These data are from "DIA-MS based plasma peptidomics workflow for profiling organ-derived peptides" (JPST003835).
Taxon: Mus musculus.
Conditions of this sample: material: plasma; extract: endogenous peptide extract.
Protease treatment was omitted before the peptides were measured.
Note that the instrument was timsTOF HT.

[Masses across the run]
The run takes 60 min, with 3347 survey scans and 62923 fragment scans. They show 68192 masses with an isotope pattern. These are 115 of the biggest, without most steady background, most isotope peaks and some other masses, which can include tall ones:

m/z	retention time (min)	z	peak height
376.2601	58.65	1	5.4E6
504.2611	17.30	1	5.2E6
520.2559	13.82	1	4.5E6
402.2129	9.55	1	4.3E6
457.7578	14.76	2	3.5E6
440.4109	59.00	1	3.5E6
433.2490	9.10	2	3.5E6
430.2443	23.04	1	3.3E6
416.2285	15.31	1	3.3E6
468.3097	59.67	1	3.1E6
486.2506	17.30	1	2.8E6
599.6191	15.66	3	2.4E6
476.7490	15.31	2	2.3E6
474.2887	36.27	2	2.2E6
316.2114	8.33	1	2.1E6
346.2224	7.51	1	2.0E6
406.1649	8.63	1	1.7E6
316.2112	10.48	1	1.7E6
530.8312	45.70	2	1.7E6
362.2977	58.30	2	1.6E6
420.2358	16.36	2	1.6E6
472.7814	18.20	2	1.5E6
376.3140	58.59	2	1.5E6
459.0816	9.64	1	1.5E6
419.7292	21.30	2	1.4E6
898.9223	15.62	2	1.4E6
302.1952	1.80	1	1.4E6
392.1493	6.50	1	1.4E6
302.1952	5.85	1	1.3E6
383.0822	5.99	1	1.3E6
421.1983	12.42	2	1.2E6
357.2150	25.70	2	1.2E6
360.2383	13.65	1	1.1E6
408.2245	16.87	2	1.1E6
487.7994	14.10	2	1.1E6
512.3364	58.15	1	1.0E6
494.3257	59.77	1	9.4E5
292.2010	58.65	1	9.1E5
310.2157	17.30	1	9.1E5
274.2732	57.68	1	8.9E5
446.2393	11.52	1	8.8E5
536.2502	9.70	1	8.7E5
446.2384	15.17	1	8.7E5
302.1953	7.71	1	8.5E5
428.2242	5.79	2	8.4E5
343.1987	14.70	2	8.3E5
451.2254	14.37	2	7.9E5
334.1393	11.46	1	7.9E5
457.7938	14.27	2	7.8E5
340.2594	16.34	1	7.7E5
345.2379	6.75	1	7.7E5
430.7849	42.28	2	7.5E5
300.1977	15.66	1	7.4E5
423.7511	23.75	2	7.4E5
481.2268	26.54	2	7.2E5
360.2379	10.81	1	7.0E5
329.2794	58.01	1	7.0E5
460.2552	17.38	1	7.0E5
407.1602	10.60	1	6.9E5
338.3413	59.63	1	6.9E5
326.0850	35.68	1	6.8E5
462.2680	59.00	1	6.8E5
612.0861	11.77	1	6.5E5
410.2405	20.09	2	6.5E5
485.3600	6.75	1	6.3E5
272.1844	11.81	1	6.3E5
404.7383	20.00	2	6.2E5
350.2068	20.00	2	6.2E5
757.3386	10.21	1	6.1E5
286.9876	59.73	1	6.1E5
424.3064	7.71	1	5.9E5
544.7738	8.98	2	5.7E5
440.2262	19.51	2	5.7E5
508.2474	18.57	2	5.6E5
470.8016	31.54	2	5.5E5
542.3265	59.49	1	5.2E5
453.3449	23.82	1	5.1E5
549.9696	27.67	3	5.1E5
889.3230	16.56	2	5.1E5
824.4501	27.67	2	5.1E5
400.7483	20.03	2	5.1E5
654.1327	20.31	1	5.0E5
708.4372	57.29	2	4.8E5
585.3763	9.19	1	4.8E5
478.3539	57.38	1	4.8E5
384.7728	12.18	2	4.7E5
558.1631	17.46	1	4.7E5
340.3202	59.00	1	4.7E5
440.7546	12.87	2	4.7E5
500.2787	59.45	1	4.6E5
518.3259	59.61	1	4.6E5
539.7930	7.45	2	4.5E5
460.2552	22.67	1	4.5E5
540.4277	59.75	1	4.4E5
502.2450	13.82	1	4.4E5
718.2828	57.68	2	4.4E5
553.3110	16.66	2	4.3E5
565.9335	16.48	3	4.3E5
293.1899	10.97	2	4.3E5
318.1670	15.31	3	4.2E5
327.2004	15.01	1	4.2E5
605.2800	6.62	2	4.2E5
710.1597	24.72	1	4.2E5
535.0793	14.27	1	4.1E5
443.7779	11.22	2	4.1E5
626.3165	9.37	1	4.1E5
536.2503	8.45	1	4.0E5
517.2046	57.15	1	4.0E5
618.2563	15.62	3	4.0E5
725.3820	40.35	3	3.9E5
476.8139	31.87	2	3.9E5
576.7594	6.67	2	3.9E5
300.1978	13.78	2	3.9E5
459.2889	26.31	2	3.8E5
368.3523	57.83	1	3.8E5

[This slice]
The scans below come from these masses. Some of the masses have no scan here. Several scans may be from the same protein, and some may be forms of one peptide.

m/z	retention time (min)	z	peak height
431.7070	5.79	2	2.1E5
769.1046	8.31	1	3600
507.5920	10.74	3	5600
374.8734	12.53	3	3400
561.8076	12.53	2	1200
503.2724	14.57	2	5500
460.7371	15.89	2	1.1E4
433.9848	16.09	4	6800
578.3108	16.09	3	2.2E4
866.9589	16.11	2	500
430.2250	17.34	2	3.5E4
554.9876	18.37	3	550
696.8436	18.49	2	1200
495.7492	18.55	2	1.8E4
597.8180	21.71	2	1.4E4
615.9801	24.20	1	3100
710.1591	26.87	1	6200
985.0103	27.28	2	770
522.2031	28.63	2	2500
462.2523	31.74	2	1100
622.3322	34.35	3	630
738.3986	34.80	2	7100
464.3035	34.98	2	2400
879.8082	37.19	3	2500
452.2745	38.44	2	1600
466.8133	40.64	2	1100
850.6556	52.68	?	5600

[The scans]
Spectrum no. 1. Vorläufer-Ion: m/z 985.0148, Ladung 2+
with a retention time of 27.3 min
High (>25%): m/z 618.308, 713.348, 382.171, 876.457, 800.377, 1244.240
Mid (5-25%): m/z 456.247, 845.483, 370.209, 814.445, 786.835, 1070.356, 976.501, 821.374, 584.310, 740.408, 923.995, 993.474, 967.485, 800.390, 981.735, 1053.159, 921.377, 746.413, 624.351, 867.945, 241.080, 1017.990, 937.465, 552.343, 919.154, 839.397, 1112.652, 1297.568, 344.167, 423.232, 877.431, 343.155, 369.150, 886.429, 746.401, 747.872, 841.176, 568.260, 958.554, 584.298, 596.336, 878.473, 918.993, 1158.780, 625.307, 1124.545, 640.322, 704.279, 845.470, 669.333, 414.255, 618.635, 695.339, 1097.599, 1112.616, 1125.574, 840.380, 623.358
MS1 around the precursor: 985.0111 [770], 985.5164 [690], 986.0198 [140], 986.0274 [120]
Identified fragments:
618.31	y6
746.40	y7
845.47	y8
958.55	y9
1112.62	y11
343.16	b3
456.25	b4
584.30	b5
713.35	b6
800.38	b7
1124.55	b11
918.99	y18-NH3++
695.34	b6-H2O
839.40	b8-H2O
840.38	b8-NH3
993.47	b10-H2O
924.00	b18-NH3++
976.50	parent-NH3++
370.21	QLQ internal
First choice: DVQLQESGPGLVKPSQSLS
Certainty: 99%

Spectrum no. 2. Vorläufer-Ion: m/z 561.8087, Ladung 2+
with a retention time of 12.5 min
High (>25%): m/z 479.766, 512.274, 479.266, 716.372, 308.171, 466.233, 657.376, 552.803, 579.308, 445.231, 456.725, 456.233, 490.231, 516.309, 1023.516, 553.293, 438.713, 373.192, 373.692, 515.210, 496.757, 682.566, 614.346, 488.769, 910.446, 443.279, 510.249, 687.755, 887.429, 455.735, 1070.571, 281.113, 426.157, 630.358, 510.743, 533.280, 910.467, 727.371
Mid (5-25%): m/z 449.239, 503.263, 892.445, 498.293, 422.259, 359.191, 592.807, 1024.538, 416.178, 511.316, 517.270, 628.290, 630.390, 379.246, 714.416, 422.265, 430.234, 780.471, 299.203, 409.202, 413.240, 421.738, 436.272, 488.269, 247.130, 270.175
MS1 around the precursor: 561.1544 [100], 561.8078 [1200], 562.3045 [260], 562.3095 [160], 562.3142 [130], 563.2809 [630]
Identified fragments:
281.11	y2
409.20	y3
466.23	y4
579.31	y5
716.37	y6
910.45	y8
455.74	y8++
512.27	y9++
657.38	b6
714.42	b7
479.27	b9++
892.45	y8-H2O
503.26	y9-H2O++
413.24	b8-NH3++
552.80	parent-H2O++
553.29	parent-NH3++
308.17	LGH internal
445.23	LGHH internal
479.77	b9++ 13C
First choice: VLGHHLGKDF
Certainty: 99%

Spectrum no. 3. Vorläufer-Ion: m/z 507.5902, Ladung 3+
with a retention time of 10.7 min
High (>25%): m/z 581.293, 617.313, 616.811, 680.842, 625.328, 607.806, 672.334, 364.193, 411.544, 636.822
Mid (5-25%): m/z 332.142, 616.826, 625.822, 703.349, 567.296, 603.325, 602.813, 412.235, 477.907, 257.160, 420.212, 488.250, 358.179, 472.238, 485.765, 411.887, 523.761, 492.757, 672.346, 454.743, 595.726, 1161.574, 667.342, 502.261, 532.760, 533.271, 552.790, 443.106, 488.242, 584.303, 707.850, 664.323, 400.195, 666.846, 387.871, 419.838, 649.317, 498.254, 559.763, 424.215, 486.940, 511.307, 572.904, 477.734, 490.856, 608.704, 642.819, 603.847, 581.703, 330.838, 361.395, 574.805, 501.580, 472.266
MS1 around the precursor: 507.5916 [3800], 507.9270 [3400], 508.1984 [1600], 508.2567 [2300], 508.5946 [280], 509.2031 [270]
Identified fragments:
332.14	b3
502.26	b5
1161.57	b11
581.29	b11++
616.81	b12++
680.84	b13++
488.24	b9-H2O++
607.81	b12-H2O++
672.33	b13-NH3++
707.85	b14-NH3++
501.58	parent-H2O+++
617.31	b12++ 13C
First choice: GHHLGKDFTPAAQAA
Certainty: 90%

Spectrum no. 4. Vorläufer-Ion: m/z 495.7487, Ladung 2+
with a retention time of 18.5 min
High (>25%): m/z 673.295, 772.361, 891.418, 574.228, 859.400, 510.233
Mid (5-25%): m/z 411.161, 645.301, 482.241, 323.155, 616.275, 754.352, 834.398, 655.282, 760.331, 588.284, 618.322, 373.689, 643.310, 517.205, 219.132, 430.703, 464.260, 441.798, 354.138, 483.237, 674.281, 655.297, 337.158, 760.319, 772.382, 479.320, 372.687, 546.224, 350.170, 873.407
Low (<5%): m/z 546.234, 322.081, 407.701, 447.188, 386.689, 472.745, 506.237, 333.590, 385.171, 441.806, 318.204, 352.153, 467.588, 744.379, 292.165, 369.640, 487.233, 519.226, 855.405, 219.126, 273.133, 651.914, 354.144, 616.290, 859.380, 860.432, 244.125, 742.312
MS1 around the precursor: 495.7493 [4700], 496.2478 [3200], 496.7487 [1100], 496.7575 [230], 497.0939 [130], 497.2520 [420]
Identified fragments:
219.13	y2
318.20	y3
618.32	y5
834.40	y7
891.42	y8
244.13	b3
510.23	b5
673.30	b6
772.36	b7
386.69	b7++
859.40	b8
873.41	y8-H2O
655.28	b6-H2O
754.35	b7-H2O
645.30	a6
487.23	parent-NH3++
350.17	YVS internal
354.14	SEH internal
411.16	GSEH internal
517.21	SEHY internal
First choice: VGSEHYVSI
Certainty: 99%

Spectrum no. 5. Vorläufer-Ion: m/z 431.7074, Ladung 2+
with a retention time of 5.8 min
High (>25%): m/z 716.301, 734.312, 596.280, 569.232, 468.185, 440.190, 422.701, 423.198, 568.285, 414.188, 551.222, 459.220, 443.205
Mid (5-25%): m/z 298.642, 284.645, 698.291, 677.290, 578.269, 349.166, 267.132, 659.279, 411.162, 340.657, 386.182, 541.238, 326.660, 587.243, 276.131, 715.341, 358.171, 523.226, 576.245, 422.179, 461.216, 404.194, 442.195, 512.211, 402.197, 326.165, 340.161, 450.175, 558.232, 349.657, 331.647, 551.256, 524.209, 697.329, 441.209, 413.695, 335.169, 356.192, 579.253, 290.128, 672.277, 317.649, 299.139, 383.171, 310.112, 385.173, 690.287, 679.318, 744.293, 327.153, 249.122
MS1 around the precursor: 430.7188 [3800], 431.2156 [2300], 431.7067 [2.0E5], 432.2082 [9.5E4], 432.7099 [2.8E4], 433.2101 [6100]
Identified fragments:
267.13	y2
404.19	y3
461.22	y4
576.25	y5
677.29	y6
734.31	y7
402.20	b4
459.22	b5
596.28	b6
298.64	b6++
697.33	b7
349.17	b7++
249.12	y2-H2O
386.18	y3-H2O
443.21	y4-H2O
558.23	y5-H2O
659.28	y6-H2O
716.30	y7-H2O
385.17	b4-NH3
441.21	b5-H2O
442.20	b5-NH3
578.27	b6-H2O
579.25	b6-NH3
290.13	b6-NH3++
679.32	b7-H2O
340.16	b7-H2O++
340.66	b7-NH3++
568.29	a6
422.70	parent-H2O++
423.20	parent-NH3++
411.16	TDGH internal
First choice: KGTDGHTF
Certainty: 99%

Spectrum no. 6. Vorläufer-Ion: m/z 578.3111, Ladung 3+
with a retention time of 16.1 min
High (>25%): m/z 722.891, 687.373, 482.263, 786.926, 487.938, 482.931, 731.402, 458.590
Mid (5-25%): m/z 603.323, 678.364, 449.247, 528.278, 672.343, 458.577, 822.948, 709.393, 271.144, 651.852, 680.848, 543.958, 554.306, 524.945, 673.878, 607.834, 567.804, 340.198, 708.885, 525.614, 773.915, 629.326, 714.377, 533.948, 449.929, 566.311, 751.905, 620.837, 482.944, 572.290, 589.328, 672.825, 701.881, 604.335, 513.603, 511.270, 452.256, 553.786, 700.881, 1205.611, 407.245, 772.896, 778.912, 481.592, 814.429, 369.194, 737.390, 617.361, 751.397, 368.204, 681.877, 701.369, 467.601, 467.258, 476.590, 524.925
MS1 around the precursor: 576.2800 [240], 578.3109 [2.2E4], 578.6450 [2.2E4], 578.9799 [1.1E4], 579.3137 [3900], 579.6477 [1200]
Relative to scan 3, this peptide measures about 212.16 Da heavier. Moved by the same mass, divided by the ion's charge: scan 3's b11++ to 687.37 (b13++ here), b12++ to 722.89 (b14++ here), b13++ to 786.93 (b15++ here).
Identified fragments:
528.28	y6
629.33	y7
407.25	b4
603.32	b11++
651.85	b12++
687.37	b13++
722.89	b14++
786.93	b15++
678.36	b13-H2O++
714.38	b14-NH3++
First choice: VLGHHLGKDFTPAAQAA
Certainty: 90%

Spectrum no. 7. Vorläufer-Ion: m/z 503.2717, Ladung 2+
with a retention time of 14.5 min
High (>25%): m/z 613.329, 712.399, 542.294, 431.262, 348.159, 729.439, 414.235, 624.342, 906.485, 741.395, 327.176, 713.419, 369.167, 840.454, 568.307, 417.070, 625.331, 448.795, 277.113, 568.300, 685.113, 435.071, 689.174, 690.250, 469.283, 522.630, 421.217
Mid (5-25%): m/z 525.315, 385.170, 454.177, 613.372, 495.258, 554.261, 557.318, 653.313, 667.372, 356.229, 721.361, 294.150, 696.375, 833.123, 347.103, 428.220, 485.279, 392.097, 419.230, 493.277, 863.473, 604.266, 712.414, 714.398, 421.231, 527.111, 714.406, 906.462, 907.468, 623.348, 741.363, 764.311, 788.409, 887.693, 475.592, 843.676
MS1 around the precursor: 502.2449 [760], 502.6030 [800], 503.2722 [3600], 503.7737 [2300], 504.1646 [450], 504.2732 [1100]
Identified fragments:
294.15	y2
721.36	y6
906.46	y8
414.24	b4
542.29	b5
712.40	b7
840.45	b8
277.11	y2-NH3
348.16	y3-NH3
623.35	b6-H2O
624.34	b6-NH3
907.47	y8 13C
First choice: VGKEQVAQF
Certainty: 98%

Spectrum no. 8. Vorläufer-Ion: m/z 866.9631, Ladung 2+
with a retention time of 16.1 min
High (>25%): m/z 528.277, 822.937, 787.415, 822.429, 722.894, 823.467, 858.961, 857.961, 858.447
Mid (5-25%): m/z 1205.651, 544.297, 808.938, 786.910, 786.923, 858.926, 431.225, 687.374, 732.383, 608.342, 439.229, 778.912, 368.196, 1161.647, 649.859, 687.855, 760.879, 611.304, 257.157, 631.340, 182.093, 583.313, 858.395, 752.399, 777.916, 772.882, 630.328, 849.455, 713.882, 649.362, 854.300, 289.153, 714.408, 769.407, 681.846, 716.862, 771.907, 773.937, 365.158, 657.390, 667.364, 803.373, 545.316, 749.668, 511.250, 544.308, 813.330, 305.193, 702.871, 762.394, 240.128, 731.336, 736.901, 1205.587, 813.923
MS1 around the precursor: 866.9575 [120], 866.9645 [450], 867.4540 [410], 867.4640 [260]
Same neutral mass as scan 6, in a different charge state and at about the same time. The peaks in common include scan 6's b13++, b14++, b15++ and y6.
Identified fragments:
289.15	y3
431.23	y5
528.28	y6
732.38	y14++
760.88	y15++
544.30	b5
657.39	b6
714.41	b7
1205.65	b11
687.37	b13++
722.89	b14++
786.92	b15++
822.43	b16++
511.25	y6-NH3
611.30	y7-H2O
713.88	b14-H2O++
777.92	b15-H2O++
813.92	b16-NH3++
857.96	parent-H2O++
858.45	parent-NH3++
368.20	PAAQ internal
439.23	PAAQA internal
822.94	b16++ 13C
First choice: VLGHHLGKDFTPAAQAA
Certainty: 99%

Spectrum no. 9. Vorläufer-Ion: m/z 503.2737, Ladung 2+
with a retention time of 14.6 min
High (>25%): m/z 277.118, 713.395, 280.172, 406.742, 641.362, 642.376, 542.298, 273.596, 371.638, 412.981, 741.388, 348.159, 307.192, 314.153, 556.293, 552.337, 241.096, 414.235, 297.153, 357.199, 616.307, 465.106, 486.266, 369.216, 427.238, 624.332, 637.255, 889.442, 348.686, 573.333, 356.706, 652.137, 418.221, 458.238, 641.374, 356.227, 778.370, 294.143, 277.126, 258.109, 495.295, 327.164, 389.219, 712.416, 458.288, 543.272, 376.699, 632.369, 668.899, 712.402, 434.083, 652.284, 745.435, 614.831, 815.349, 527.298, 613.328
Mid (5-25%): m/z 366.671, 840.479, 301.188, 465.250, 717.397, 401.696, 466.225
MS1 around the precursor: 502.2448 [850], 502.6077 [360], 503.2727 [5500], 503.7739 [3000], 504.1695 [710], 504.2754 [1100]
The same precursor as scan 7 and at about the same time. Recurring here: that scan's b4, b5, b7 and y2.
Identified fragments:
294.14	y2
414.24	b4
542.30	b5
641.36	b6
712.40	b7
356.71	b7++
277.12	y2-NH3
348.16	y3-NH3
889.44	y8-NH3
624.33	b6-NH3
First choice: VGKEQVAQF
Certainty: 95%

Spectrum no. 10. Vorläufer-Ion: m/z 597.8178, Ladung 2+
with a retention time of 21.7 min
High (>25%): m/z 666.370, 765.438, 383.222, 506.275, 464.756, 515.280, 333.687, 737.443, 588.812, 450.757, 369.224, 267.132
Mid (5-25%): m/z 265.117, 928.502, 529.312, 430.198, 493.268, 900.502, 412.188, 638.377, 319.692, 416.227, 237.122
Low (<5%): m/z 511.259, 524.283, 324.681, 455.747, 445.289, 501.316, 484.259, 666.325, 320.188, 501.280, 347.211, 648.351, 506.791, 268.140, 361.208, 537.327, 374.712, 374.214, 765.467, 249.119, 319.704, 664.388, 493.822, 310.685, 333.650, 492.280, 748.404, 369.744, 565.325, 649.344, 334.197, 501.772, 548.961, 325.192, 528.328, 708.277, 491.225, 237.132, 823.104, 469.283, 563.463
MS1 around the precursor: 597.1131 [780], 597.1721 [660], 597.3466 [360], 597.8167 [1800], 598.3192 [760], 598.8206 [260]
Identified fragments:
267.13	y2
430.20	y3
666.33	y5
416.23	b4
529.31	b5
666.37	b6
333.69	b6++
765.44	b7
383.22	b7++
928.50	b8
464.76	b8++
515.28	b9++
412.19	y3-H2O
511.26	y4-H2O
649.34	b6-NH3
324.68	b6-H2O++
748.40	b7-NH3
374.21	b7-H2O++
374.71	b7-NH3++
455.75	b8-H2O++
506.28	b9-H2O++
501.32	a5
638.38	a6
737.44	a7
900.50	a8
588.81	parent-H2O++
237.12	YT-CO internal
265.12	YT internal
First choice: TGTRIHVYTF
Certainty: 99%

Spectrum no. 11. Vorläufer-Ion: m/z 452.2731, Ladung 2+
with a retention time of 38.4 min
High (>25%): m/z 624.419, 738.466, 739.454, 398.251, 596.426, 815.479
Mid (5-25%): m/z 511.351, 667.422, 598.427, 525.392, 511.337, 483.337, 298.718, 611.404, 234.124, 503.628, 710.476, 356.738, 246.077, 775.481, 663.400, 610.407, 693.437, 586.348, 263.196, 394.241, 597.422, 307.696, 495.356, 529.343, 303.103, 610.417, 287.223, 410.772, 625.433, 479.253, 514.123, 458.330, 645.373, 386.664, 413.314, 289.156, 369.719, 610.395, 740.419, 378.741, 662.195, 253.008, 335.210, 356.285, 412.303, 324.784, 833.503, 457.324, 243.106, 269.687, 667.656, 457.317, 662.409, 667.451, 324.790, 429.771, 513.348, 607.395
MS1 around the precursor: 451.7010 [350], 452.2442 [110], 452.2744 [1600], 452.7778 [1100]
Identified fragments:
662.41	y5
775.48	y6
398.25	b4
511.34	b5
624.42	b6
738.47	b7
645.37	y5-NH3
815.48	y7-NH3
607.40	b6-NH3
483.34	a5
596.43	a6
First choice: AGLRLLNF
Certainty: 70%
Not ruled out: QLRLLNF (confidence 20%); QIRLLGGF (confidence 5%)

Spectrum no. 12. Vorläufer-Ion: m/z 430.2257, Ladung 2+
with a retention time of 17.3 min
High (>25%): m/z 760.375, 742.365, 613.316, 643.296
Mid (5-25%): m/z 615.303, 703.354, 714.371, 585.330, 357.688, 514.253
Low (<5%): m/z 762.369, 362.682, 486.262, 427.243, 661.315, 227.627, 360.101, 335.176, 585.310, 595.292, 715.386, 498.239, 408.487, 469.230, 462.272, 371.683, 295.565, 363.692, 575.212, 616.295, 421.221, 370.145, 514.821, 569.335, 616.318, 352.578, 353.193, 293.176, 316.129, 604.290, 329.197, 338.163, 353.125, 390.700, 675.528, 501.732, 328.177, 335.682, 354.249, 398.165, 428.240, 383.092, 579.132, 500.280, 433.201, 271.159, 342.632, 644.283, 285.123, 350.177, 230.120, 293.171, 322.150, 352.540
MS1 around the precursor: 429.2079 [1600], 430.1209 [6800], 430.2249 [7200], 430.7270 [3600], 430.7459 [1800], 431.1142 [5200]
Identified fragments:
703.35	y6
760.38	y7
427.24	b5
613.32	b6
742.37	b7
371.68	b7++
353.19	b4-NH3
362.68	b7-H2O++
585.33	a6
714.37	a7
421.22	parent-H2O++
316.13	WE internal
First choice: VGGRGWEV
Certainty: 99%

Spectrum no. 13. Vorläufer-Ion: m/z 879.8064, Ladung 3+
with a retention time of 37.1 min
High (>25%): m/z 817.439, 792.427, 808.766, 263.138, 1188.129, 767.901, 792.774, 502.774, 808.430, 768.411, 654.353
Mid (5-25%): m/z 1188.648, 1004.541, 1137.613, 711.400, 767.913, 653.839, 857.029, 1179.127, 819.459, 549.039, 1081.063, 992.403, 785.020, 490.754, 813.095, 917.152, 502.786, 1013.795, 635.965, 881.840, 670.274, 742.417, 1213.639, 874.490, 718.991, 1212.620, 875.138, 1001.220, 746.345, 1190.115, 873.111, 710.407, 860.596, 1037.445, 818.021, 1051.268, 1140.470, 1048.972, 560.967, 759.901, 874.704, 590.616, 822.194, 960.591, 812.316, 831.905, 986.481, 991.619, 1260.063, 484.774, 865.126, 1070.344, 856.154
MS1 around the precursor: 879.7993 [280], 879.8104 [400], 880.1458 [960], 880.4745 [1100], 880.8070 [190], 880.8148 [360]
Identified fragments:
263.14	y2
1004.54	y9
502.77	y9++
653.84	b12++
767.90	b14++
817.44	b15++
1137.61	b21++
1188.13	b22++
808.43	b15-H2O++
1179.13	b22-H2O++
First choice: TLPHPNLHGPEILDVPSTVQKTPF
Certainty: 60%
Not ruled out: anything else (confidence 40%)

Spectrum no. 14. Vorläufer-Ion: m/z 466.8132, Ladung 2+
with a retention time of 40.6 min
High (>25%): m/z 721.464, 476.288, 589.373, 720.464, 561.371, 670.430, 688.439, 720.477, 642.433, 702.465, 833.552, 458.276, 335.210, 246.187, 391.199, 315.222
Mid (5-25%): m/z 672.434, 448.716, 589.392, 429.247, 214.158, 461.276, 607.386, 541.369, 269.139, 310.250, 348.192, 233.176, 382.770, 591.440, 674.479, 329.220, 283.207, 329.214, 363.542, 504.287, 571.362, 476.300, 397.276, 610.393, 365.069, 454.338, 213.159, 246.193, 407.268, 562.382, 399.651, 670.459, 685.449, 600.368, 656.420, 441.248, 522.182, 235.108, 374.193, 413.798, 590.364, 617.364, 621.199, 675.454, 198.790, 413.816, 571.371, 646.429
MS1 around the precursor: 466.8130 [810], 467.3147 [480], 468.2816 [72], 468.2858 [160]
Identified fragments:
607.39	y5
720.46	y6
833.55	y7
213.16	b2
454.34	b4
541.37	b5
688.44	b6
461.28	y4-H2O
589.37	y5-H2O
670.43	b6-H2O
329.22	LKS internal
348.19	SFI internal
476.29	LKSF internal
First choice: VILKSFIL
Certainty: 99%

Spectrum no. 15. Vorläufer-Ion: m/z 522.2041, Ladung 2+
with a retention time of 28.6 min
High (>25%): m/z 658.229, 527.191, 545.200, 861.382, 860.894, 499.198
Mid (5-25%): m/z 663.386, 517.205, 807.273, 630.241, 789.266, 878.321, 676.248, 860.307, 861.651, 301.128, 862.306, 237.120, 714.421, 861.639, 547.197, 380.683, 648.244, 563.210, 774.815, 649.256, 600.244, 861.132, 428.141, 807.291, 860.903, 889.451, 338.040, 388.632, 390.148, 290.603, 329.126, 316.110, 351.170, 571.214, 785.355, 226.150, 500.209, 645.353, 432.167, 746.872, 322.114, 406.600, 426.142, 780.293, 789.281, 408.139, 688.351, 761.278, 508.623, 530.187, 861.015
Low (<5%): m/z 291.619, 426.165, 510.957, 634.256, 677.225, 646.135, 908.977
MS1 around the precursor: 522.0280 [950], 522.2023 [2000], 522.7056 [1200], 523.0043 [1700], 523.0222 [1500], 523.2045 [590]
Identified fragments:
237.12	y2
499.20	y4
408.14	b3
545.20	b4
676.25	b5
807.27	b6
878.32	b7
527.19	b4-H2O
658.23	b5-H2O
789.27	b6-H2O
860.31	b7-H2O
517.21	a4
648.24	a5
301.13	YH internal
432.17	YHM internal
547.20	DYHM internal
563.21	YHMM internal
First choice: EDYHMMAF
Certainty: 99%

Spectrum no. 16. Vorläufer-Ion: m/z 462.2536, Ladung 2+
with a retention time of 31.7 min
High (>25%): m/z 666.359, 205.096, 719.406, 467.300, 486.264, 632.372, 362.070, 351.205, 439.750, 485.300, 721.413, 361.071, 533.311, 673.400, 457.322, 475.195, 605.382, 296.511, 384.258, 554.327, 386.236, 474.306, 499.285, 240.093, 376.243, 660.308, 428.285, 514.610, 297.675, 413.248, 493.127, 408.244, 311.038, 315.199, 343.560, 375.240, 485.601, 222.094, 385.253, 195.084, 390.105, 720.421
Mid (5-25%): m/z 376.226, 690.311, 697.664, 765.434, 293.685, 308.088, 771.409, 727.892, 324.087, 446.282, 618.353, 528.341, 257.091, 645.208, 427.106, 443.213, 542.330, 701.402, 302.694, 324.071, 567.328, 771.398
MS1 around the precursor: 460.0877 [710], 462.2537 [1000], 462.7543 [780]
Identified fragments:
205.10	y1
666.36	y5
765.43	y6
386.24	b4
485.30	b5
632.37	b6
719.41	b7
467.30	b5-H2O
701.40	b7-H2O
351.21	b7-H2O++
375.24	KVF internal
384.26	GVKV internal
474.31	VKVF internal
First choice: TGVKVFSW
Certainty: 99%

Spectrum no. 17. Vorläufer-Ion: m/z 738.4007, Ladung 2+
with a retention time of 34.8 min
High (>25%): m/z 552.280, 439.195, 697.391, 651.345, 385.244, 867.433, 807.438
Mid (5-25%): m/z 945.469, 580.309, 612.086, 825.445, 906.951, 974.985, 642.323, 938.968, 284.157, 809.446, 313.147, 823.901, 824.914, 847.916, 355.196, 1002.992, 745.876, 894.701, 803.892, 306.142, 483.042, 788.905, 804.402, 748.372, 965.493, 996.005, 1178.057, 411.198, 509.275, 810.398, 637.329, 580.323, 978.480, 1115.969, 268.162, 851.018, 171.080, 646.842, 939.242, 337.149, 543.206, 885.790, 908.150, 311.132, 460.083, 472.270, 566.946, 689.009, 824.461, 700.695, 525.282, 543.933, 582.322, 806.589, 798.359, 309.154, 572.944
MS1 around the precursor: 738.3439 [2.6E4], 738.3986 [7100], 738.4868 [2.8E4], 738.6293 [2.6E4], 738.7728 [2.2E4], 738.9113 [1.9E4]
Identified fragments:
385.24	y4
472.27	y5
697.39	y7
825.45	y8
311.13	b3
439.20	b4
552.28	b5
651.35	b6
582.32	y6-H2O
807.44	y8-H2O
411.20	a4
313.15	PQS internal
355.20	SPVA internal
509.28	PQSPV internal
580.31	PQSPVA internal
First choice: (pyro)-QAQQIVQPQSPVAV
Certainty: 99%

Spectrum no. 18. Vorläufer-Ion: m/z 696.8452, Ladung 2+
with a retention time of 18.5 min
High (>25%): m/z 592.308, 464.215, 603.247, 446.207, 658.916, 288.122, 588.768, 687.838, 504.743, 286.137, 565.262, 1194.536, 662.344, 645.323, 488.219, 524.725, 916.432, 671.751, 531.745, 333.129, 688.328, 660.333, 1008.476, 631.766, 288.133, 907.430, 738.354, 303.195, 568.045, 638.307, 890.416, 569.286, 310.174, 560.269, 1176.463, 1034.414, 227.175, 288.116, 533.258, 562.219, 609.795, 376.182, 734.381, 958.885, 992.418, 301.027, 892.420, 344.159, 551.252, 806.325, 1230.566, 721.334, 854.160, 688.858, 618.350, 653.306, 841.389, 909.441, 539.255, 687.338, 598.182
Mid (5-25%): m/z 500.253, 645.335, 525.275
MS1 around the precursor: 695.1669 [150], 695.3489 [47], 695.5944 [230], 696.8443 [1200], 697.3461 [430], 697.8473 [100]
Identified fragments:
464.22	y4
592.31	y5
907.43	y7
1008.48	y8
504.74	y8++
1194.54	y10
588.77	y10-H2O++
638.31	y11-H2O++
687.84	parent-H2O++
688.33	parent-NH3++
286.14	VGE internal
First choice: VVGETWEKPYQG
Certainty: 90%

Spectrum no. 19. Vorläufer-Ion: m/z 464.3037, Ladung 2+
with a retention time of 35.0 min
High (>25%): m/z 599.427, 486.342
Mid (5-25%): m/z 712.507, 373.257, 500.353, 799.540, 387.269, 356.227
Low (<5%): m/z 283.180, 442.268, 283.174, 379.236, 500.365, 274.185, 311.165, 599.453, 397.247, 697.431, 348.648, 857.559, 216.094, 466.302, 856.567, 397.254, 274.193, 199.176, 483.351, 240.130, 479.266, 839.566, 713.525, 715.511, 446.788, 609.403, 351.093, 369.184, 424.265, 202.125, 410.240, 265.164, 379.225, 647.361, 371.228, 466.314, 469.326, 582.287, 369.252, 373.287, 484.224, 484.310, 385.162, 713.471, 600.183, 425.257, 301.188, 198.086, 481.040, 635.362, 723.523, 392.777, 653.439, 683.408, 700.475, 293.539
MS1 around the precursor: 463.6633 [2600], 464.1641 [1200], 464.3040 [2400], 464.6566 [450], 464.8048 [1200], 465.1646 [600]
Identified fragments:
274.19	y2
373.26	y3
486.34	y4
599.43	y5
712.51	y6
799.54	y7
856.57	y8
216.09	b3
442.27	b5
356.23	y3-NH3
198.09	b3-H2O
397.25	b8-NH3++
371.23	GSLL internal
First choice: AGSLLLVRV
Certainty: 99%

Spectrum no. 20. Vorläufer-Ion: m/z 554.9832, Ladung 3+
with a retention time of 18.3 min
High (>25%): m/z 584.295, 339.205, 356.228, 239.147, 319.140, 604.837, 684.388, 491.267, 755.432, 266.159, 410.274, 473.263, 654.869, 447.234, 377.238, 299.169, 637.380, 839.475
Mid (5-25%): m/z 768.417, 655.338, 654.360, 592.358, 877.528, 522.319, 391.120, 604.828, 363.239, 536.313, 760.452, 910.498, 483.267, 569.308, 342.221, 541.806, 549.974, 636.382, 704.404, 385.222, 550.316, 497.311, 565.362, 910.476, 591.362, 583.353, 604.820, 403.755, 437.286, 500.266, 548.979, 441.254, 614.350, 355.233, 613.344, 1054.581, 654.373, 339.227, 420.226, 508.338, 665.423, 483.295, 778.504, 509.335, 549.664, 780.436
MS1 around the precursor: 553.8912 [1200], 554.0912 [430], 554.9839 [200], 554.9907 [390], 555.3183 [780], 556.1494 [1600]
Identified fragments:
319.14	y2
447.23	y3
584.30	y4
655.34	y5
768.42	y6
420.23	y7++
910.50	y8
491.27	y9++
569.31	y11++
604.83	y12++
654.36	y13++
356.23	b3
583.35	b6
377.24	b8++
239.15	b2-H2O
339.21	b3-NH3
437.29	b4-H2O
403.76	b9-H2O++
877.53	b10-H2O
548.98	parent-H2O+++
266.16	HK internal
299.17	AGVA internal
First choice: QKVVAGVAAALAHKYH
Certainty: 99%

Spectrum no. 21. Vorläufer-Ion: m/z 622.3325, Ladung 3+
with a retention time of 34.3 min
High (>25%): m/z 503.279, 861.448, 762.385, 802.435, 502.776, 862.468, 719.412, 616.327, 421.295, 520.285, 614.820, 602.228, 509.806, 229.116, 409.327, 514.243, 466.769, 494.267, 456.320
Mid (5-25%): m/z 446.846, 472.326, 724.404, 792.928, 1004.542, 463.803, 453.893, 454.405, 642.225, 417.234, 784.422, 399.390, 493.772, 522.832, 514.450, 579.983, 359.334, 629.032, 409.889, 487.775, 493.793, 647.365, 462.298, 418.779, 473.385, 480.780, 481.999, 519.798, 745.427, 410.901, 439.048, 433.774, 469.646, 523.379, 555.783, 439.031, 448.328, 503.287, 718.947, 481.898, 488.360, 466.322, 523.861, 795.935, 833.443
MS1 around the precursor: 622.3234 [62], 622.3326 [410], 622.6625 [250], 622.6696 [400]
Identified fragments:
719.41	y6
1004.54	y9
502.78	y9++
762.39	b7
861.45	b8
493.77	y9-H2O++
494.27	y9-NH3++
792.93	b15-H2O++
616.33	parent-H2O+++
First choice: HGPEILDVPSTVQKTPF
Certainty: 60%
Not ruled out: anything else (confidence 40%)

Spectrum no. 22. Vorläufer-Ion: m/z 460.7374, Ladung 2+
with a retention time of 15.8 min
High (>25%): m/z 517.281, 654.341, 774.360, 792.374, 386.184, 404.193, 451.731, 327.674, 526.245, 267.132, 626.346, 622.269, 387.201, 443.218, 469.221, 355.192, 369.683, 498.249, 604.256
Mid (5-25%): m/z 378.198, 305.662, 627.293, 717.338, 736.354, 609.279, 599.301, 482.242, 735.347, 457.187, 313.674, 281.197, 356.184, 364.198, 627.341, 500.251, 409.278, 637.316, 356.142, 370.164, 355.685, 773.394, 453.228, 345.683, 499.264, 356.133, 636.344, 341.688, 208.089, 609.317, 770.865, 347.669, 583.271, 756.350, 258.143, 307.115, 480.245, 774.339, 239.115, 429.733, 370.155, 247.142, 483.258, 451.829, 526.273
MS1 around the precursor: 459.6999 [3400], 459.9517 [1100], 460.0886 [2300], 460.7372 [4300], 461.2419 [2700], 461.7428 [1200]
Identified fragments:
267.13	y2
404.19	y3
622.27	y5
735.35	y6
792.37	y7
517.28	b5
654.34	b6
327.67	b6++
378.20	b7++
386.18	y3-H2O
604.26	y5-H2O
717.34	y6-H2O
774.36	y7-H2O
281.20	b3-H2O
499.26	b5-H2O
500.25	b5-NH3
637.32	b6-NH3
369.68	b7-NH3++
626.35	a6
451.73	parent-H2O++
239.12	HT internal
258.14	GLS internal
356.14	SMH internal
370.16	MHT internal
457.19	SMHT internal
469.22	LSMH internal
First choice: KGLSMHTF
Certainty: 99%

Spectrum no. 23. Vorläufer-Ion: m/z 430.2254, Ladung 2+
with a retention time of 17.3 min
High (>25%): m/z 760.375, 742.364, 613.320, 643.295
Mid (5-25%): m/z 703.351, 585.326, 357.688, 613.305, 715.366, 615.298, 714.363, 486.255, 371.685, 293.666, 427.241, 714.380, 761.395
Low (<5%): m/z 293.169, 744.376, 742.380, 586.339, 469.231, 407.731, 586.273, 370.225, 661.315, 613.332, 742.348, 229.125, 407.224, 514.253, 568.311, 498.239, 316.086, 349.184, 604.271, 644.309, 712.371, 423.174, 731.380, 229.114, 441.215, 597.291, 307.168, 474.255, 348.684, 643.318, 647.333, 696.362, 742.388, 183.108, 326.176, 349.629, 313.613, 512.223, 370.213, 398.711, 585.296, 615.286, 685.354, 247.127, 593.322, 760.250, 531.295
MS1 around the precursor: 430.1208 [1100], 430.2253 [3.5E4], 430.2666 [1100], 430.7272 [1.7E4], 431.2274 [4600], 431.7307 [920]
Same precursor as scan 12 and at about the same time. Shared peaks include that scan's b5, b6, b7, b7++, y6 and y7.
Identified fragments:
247.13	y2
703.35	y6
760.38	y7
370.23	b4
427.24	b5
613.32	b6
307.17	b6++
742.36	b7
371.69	b7++
585.33	a6
714.36	a7
First choice: VGGRGWEV
Certainty: 99%

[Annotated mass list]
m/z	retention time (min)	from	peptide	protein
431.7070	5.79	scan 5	KGTDGHTF	Entpd5
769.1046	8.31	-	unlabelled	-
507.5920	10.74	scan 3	GHHLGKDFTPAAQAA	Hbb-bs (or a close relative)
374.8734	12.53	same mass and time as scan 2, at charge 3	VLGHHLGKDF	Hbb-bs (or a close relative)
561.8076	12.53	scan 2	VLGHHLGKDF	Hbb-bs (or a close relative)
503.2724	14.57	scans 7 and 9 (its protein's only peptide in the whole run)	VGKEQVAQF	Rnf215 (rests on one peptide)
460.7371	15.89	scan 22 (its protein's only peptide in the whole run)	KGLSMHTF	Sec24b (rests on one peptide)
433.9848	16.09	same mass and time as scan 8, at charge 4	VLGHHLGKDFTPAAQAA	Hbb-bs (or a close relative)
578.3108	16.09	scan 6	VLGHHLGKDFTPAAQAA	Hbb-bs (or a close relative)
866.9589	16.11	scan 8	VLGHHLGKDFTPAAQAA	Hbb-bs (or a close relative)
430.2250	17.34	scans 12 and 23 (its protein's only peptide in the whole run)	VGGRGWEV	Stbd1 (rests on one peptide)
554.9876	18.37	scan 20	QKVVAGVAAALAHKYH	Hbb-bs
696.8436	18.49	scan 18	VVGETWEKPYQG	Fn1
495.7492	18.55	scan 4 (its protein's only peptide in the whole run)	VGSEHYVSI	Psmc1 (rests on one peptide)
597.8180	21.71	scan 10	TGTRIHVYTF	Entpd5
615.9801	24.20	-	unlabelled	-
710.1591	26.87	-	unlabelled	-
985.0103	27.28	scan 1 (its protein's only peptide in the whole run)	DVQLQESGPGLVKPSQSLS	Ig heavy chain V region MOPC 315 (P01822) (or a close relative) (rests on one peptide)
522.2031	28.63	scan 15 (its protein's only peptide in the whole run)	EDYHMMAF	Ubfd1 (rests on one peptide)
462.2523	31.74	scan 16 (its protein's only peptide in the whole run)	TGVKVFSW	Mtco1 (rests on one peptide)
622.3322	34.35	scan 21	HGPEILDVPSTVQKTPF (uncertain)	Fn1, if the peptide is right
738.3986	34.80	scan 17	(pyro)-QAQQIVQPQSPVAV	Fn1
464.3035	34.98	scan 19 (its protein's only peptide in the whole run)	AGSLLLVRV	Tfr2 (rests on one peptide)
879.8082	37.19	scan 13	TLPHPNLHGPEILDVPSTVQKTPF (uncertain)	Fn1, if the peptide is right
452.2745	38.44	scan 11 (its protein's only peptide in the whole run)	AGLRLLNF (uncertain)	Cdk10, if the peptide is right (rests on one peptide)
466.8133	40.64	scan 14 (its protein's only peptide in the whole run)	VILKSFIL	Abcc2 (rests on one peptide)
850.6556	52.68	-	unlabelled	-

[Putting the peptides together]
- Scans 2, 3, 6, 8 and 20: 4 peptides of Beta-globin (Hbb-bs, A8DUK4). These scans cover residues 114-130 and 132-147 of its 147 residues. 3 of the peptides could also come from a close relative.
- Scans 5 and 10: 2 peptides of Ectonucleoside triphosphate diphosphohydrolase 5 (Entpd5, Q9WUZ9). These scans cover residues 57-66 and 260-267 of its 427 residues.
- Scans 17 and 18: 2 peptides of Fibronectin (Fn1, P11276). These scans cover residues 33-46 and 197-208 of its 2477 residues. Scans 13 and 21 may belong here too.